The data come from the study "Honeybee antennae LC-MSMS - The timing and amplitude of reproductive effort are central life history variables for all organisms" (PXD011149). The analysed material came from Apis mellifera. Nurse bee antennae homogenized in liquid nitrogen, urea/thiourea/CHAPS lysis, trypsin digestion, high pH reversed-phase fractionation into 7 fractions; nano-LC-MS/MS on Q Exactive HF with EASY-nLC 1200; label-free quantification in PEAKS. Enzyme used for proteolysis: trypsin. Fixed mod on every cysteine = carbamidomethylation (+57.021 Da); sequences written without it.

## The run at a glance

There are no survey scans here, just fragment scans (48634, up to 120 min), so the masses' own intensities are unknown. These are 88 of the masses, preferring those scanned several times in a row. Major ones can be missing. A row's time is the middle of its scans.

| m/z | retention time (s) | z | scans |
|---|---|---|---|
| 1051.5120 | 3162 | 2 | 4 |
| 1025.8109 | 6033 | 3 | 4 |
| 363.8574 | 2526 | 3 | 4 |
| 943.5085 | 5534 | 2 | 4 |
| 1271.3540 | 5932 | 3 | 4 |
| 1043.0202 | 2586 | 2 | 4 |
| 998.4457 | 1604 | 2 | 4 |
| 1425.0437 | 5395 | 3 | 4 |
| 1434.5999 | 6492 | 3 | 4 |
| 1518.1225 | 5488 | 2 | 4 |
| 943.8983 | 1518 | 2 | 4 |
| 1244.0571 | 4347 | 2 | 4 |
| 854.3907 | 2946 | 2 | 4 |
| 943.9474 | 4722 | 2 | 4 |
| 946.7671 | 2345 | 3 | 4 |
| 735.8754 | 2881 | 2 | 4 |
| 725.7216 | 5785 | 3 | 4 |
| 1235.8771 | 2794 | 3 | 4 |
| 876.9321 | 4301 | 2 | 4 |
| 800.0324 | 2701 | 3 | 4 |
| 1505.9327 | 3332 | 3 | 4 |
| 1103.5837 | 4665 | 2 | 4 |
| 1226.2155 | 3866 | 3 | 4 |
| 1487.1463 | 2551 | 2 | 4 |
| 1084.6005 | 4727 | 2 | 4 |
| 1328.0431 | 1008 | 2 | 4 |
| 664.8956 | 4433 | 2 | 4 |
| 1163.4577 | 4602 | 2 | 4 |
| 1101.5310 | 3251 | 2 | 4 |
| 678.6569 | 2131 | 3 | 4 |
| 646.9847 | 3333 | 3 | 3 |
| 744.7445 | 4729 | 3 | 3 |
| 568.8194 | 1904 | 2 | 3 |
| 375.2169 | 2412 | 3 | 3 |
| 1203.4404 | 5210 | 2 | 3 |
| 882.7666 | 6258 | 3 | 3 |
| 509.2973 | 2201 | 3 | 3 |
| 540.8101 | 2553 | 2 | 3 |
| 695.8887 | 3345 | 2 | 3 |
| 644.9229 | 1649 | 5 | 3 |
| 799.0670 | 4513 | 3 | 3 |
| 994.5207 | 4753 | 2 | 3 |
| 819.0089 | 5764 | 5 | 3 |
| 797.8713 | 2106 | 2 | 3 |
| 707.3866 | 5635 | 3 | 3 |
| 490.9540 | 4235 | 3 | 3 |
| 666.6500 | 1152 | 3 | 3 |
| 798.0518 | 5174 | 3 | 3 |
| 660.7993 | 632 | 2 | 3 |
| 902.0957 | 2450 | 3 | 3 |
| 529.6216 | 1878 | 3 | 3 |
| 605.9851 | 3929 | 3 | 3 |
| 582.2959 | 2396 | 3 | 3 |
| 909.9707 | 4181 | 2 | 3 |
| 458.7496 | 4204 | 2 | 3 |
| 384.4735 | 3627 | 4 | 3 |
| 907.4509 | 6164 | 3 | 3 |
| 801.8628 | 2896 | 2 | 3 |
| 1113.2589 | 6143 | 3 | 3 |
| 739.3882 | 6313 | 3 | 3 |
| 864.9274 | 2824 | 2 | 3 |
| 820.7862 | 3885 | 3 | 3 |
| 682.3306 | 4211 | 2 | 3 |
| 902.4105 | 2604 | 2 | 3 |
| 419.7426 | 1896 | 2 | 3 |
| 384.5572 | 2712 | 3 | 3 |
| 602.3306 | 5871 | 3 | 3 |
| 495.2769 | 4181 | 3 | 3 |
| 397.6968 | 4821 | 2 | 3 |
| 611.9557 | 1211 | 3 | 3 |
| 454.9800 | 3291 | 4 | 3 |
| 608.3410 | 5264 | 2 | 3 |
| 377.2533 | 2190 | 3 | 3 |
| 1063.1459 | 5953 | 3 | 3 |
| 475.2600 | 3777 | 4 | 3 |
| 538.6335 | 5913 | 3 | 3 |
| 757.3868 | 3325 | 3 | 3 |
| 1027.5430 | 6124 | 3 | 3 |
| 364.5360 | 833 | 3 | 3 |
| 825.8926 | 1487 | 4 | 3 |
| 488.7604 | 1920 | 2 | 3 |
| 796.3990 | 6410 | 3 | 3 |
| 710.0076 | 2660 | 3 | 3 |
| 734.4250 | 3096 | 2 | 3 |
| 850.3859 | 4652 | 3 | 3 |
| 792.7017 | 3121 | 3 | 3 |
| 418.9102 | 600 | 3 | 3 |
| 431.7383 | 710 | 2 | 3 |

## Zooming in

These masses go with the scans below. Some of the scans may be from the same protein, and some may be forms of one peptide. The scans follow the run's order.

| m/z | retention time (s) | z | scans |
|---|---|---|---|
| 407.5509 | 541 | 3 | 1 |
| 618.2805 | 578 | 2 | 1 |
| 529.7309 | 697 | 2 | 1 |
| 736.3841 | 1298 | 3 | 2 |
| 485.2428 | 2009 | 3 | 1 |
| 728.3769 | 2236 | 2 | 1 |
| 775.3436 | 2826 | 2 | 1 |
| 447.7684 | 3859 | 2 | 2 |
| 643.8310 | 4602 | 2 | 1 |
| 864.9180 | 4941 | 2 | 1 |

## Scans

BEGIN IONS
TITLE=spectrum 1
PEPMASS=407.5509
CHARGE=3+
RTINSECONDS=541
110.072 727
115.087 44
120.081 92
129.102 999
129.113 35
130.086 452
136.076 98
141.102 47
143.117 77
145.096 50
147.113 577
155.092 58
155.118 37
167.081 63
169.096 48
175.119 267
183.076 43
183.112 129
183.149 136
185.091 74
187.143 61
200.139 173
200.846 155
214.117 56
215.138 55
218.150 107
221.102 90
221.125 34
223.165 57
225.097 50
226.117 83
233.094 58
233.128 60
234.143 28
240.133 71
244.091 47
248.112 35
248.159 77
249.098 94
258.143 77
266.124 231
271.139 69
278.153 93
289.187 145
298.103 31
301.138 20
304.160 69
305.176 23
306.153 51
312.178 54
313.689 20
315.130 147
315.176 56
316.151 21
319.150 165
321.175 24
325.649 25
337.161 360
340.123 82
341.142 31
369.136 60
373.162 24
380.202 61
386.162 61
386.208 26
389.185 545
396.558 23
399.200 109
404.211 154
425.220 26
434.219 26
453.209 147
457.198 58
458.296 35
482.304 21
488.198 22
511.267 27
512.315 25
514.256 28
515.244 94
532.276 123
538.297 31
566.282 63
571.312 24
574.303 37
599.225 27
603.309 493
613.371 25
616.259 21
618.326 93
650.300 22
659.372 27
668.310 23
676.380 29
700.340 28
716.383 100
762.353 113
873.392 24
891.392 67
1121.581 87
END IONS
Candidates: {"HQAAPIAQDAAK": "99%"}
Assignments: 110.072 H immonium, 129.102 y1-H2O, 130.086 y1-NH3, 145.096 y3^2, 147.113 y1, 200.139 y2-H2O, 218.150 y2, 240.133 int(AAP), 248.112 b2-H2O, 249.098 b2-NH3, 266.124 b2, 271.139 int(QAA), 289.187 y3, 315.130 int(AQD), 319.150 b3-H2O, 337.161 b3, 386.208 y4-H2O, 404.211 y4, 514.256 y5-H2O, 515.244 y5-NH3, 532.276 y5, 603.309 y6, 618.326 b6, 716.383 y7

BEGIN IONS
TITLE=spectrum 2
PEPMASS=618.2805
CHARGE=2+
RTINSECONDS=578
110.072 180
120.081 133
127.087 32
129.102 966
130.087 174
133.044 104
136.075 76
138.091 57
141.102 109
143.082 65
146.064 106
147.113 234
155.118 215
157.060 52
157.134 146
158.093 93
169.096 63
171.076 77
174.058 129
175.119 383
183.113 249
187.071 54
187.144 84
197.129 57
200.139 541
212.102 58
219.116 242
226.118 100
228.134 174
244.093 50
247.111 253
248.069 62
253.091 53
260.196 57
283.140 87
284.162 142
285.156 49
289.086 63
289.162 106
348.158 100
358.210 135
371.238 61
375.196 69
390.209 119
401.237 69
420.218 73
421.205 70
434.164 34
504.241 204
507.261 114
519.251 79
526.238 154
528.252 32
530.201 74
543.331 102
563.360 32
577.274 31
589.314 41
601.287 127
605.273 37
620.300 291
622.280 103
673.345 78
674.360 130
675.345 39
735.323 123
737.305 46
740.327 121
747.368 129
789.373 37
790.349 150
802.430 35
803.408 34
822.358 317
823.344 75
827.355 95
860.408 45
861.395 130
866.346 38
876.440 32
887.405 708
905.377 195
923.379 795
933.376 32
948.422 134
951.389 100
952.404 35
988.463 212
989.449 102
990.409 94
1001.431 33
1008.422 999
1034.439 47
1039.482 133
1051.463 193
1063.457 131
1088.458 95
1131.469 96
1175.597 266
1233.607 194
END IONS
Candidates: {"NLGESDTESAGR": "99%"}
Assignments: 158.093 y1-NH3, 175.119 y1, 200.139 a2, 228.134 b2, 285.156 b3, 390.209 y4, 519.251 y5, 620.300 y6, 735.323 y7, 822.358 y8, 933.376 b9, 990.409 y10-H2O, 1008.422 y10

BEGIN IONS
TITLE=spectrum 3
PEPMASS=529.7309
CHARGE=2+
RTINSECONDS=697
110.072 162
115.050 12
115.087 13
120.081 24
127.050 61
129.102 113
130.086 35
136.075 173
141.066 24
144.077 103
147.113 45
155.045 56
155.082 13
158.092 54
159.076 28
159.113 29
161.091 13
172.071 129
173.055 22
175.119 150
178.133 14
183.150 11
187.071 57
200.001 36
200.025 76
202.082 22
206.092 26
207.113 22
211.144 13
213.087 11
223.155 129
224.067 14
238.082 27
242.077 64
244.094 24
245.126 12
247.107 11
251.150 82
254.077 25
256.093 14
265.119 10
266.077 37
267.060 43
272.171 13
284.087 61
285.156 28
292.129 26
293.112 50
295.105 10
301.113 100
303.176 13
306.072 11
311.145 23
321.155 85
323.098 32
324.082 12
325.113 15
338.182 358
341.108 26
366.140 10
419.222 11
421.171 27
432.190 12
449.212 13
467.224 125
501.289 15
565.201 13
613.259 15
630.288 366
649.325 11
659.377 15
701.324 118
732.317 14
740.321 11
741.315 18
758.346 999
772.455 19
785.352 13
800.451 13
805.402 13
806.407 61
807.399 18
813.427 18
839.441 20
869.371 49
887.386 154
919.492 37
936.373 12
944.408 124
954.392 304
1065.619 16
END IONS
Candidates: {"NGEGAYEYR": "99%"}
Assignments: 136.075 Y immonium, 144.077 a2, 155.045 b2-NH3, 158.092 y1-NH3, 159.076 int(GE-CO), 172.071 b2, 175.119 y1, 187.071 int(GE), 244.094 int(GEG), 265.119 int(YE-CO), 284.087 b3-NH3, 292.129 int(GAY), 293.112 int(YE), 301.113 b3, 321.155 y2-NH3, 338.182 y2, 341.108 b4-NH3, 421.171 int(EGAY), 449.212 y3-H2O, 467.224 y3, 613.259 y4-NH3, 630.288 y4, 701.324 y5, 741.315 y6-NH3, 758.346 y6, 869.371 y7-H2O, 887.386 y7, 944.408 y8

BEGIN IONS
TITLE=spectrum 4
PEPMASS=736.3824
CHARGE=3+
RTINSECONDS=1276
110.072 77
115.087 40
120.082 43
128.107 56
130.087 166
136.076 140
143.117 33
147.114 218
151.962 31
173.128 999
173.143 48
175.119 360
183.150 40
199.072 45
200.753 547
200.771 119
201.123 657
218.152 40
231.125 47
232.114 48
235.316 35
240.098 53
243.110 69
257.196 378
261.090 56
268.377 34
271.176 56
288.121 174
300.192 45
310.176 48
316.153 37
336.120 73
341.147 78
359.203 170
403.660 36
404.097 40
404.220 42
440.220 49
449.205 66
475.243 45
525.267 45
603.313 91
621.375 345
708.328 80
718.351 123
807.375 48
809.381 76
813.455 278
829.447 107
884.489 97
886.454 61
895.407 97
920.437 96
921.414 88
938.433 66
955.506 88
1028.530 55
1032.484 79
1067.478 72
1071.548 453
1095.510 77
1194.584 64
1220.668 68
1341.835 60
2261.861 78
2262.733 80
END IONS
Compared with scan 1, this peptide measures about 986.49 Da heavier. Shared peaks include scan 1's y1, y2, y4 and y6.
Candidates: {"TVVTVDDEKHQAAPIAQDAAK": "90%"}
Assignments: 110.072 H immonium, 130.087 y1-NH3, 147.114 y1, 173.128 a2, 201.123 b2, 218.152 y2, 271.176 y3-H2O, 300.192 b3, 316.153 int(TVD), 404.220 y4, 525.267 int(PIAQD), 603.313 y6, 813.455 y8, 829.447 b16-H2O^2, 884.489 y9, 955.506 y10, 1220.668 y12

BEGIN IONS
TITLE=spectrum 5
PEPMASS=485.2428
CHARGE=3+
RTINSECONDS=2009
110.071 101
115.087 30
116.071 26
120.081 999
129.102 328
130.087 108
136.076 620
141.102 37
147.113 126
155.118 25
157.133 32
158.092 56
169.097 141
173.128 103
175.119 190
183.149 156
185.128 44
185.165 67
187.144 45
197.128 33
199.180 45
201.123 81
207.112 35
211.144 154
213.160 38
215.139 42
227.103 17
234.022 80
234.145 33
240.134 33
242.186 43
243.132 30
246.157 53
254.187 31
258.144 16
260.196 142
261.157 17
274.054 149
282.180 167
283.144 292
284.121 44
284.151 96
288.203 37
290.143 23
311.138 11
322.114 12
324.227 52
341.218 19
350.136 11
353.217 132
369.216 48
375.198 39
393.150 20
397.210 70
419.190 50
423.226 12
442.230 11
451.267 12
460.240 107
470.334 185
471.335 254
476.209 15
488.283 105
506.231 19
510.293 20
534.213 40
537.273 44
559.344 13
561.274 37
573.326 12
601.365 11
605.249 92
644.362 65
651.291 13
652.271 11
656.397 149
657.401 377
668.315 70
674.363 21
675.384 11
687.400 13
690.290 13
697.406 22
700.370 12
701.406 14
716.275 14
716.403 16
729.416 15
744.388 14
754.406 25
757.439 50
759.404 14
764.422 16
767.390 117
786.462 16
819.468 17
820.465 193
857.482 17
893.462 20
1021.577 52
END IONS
Candidates: {"SDTEKEYILEAR": "99%"}
Assignments: 136.076 Y immonium, 158.092 y1-NH3, 175.119 y1, 246.157 y2, 375.198 y3, 488.283 y4, 601.365 y5, 690.290 b6, 764.422 y6, 893.462 y7, 1021.577 y8

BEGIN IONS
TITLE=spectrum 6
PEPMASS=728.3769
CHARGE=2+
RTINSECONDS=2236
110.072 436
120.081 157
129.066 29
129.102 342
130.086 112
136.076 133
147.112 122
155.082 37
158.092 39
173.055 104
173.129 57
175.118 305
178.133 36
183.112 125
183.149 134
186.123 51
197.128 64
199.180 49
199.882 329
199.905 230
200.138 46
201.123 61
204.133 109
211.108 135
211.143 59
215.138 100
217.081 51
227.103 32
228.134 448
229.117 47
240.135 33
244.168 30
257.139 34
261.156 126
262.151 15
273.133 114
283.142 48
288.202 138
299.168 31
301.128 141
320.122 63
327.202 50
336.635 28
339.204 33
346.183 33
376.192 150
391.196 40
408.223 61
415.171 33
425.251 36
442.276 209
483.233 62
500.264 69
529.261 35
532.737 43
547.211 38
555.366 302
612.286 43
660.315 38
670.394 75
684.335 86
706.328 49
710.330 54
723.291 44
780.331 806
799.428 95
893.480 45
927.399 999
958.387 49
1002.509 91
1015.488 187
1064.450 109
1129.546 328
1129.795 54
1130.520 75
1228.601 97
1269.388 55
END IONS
Candidates: {"INVNSEEDLPGIR": "99%"}
Assignments: 158.092 y1-NH3, 175.118 y1, 200.138 a2, 211.108 b2-NH3, 228.134 b2, 288.202 y2, 327.202 b3, 425.251 y4-NH3, 442.276 y4, 555.366 y5, 670.394 y6, 799.428 y7, 1015.488 y9, 1129.546 y10, 1228.601 y11

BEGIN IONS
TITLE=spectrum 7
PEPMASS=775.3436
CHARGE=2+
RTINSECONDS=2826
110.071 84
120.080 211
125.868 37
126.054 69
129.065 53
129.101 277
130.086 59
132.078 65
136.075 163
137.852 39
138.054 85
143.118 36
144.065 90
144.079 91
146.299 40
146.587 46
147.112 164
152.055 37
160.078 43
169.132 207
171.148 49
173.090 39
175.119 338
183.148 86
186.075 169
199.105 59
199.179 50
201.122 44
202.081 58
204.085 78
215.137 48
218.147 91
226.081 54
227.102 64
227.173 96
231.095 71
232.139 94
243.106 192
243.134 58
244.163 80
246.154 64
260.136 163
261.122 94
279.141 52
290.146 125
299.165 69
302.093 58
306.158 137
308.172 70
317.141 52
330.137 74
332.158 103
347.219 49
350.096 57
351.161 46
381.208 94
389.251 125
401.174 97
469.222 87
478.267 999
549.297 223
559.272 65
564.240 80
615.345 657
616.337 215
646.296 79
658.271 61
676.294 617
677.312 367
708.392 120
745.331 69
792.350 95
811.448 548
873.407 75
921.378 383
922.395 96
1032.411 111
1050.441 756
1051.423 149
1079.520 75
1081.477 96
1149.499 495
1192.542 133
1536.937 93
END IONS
Candidates: {"ASNQVEEDIEEMR": "99%"}
Assignments: 175.119 y1, 306.158 y2, 401.174 b4, 564.240 y4, 677.312 y5, 792.350 y6, 921.378 y7, 1032.411 y8-H2O, 1050.441 y8, 1149.499 y9

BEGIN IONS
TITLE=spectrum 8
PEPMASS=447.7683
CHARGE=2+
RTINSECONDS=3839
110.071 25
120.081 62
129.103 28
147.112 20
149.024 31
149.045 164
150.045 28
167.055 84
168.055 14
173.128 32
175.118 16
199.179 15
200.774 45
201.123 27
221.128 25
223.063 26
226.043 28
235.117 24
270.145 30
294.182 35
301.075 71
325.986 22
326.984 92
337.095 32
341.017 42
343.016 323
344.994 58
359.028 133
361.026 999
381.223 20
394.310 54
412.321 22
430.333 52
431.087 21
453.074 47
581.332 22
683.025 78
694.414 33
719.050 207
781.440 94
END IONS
Candidates: {"ISLSSLFK": "90%"}
Assignments: 120.081 F immonium, 129.103 y1-H2O, 147.112 y1, 173.128 a2, 201.123 b2, 294.182 y2, 581.332 y5, 694.414 y6, 781.440 y7

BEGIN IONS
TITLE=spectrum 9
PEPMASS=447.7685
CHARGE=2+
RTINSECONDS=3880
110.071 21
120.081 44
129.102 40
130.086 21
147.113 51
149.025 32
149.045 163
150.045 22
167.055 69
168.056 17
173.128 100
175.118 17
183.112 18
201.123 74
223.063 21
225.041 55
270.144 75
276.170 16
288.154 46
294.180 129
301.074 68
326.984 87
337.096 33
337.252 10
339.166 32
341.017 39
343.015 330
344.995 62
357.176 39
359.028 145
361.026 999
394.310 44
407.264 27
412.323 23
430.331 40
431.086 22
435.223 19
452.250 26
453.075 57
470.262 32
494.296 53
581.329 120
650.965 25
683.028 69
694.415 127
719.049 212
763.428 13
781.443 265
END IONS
Same precursor as scan 8. Recurring here: scan 8's b2, y1, y2, y5, y6 and y7.
Candidates: {"ISLSSLFK": "99%"}
Assignments: 120.081 F immonium, 129.102 y1-H2O, 130.086 y1-NH3, 147.113 y1, 173.128 a2, 183.112 b2-H2O, 201.123 b2, 270.144 int(SLS-H2O), 276.170 y2-H2O, 288.154 int(SLS), 294.180 y2, 407.264 y3, 435.223 int(SSLF), 470.262 b5-H2O, 494.296 y4, 581.329 y5, 694.415 y6, 763.428 y7-H2O, 781.443 y7

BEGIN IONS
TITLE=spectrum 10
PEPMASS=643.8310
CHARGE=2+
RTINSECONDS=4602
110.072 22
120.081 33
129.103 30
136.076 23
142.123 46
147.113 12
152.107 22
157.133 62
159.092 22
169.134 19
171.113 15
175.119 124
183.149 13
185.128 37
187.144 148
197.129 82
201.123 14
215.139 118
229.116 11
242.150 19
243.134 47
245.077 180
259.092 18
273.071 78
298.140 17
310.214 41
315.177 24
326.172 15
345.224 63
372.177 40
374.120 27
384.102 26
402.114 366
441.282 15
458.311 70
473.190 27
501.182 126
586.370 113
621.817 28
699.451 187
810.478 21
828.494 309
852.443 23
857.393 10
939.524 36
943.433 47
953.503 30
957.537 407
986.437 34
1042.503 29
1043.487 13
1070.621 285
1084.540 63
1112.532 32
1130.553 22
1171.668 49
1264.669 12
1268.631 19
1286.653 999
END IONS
Candidates: {"EEAEPSEVLKR": "30%", "something unlisted": "70%"}
Assignments: 175.119 y1, 259.092 b2, 810.478 y7-H2O, 828.494 y7, 939.524 y8-H2O, 957.537 y8, 1286.653 p

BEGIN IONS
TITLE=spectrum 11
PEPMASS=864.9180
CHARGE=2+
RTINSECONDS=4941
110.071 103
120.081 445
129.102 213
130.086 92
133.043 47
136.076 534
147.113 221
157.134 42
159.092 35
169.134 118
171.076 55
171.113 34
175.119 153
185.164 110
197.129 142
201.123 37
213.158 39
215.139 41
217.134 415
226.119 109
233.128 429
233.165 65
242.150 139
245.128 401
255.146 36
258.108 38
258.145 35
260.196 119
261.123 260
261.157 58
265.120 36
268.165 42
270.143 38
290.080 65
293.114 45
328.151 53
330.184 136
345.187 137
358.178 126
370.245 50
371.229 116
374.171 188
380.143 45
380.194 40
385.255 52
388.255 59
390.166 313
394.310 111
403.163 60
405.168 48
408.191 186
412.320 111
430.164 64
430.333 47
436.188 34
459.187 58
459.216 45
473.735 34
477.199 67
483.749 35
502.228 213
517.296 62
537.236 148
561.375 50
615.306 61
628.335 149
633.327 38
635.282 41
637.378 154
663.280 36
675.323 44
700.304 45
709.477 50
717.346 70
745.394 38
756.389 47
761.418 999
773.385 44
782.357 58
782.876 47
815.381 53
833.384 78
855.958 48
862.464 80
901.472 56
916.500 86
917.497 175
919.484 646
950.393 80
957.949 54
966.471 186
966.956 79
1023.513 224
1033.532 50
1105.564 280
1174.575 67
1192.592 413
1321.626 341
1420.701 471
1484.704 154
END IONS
Candidates: {"FPYESWGTPFEQLK": "99%"}
Assignments: 120.081 F immonium, 129.102 y1-H2O, 130.086 y1-NH3, 136.076 Y immonium, 147.113 y1, 159.092 W immonium, 217.134 a2, 233.128 int(PY-CO), 242.150 int(QL), 245.128 b2, 258.108 int(EQ), 260.196 y2, 261.123 int(PY), 265.120 int(YE-CO), 293.114 int(YE), 370.245 y3-H2O, 371.229 y3-NH3, 374.171 int(PFE), 380.143 int(YES), 380.194 a3, 388.255 y3, 390.166 int(PYE), 403.163 int(ESW), 408.191 b3, 477.199 int(PYES), 502.228 int(PFEQ), 517.296 y4, 537.236 b4, 663.280 int(PYESW), 761.418 y6, 782.876 y13-NH3^2, 862.464 y7, 901.472 y8-H2O, 919.484 y8, 950.393 b8-H2O, 1105.564 y9, 1174.575 y10-H2O, 1192.592 y10, 1321.626 y11, 1484.704 y12

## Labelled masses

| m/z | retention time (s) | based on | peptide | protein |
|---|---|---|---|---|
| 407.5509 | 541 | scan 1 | HQAAPIAQDAAK | Fasciclin-3 isoform X5 (A0A7M7MS90) |
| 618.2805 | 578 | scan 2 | NLGESDTESAGR | Fasciclin-3 isoform X5 (A0A7M7MS90) |
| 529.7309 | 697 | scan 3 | NGEGAYEYR | Fasciclin-3 isoform X5 (A0A7M7MS90) |
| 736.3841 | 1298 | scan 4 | TVVTVDDEKHQAAPIAQDAAK | Fasciclin-3 isoform X5 (A0A7M7MS90) |
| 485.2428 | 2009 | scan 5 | SDTEKEYILEAR | Fasciclin-3 isoform X5 (A0A7M7MS90) |
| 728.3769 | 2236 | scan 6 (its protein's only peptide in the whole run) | INVNSEEDLPGIR | Uncharacterized protein LOC107963970 (A0A7M7FZD3) (rests on one peptide) |
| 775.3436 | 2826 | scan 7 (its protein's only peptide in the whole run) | ASNQVEEDIEEMR | Glucose transporter type 1 isoform X1 (A0A7M7MLG6) (rests on one peptide) |
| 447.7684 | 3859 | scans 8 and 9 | ISLSSLFK | Fasciclin-3 isoform X5 (A0A7M7MS90) |
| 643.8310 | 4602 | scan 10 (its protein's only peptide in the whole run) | EEAEPSEVLKR (only a guess) | Polycomb group protein Psc isoform X1 (A0A7M7GLC1), if the peptide is right (rests on one peptide) |
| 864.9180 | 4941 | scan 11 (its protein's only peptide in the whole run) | FPYESWGTPFEQLK | mitogen-activated protein kinase kinase (A0A7M7GQ93) (rests on one peptide) |

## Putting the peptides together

- Scans 1, 2, 3, 4, 5, 8 and 9: 6 peptides of Fasciclin-3 isoform X5 (LOC724243, A0A7M7MS90). These scans cover residues 325-345, 417-428, 445-452 and 468-488 of its 540 residues.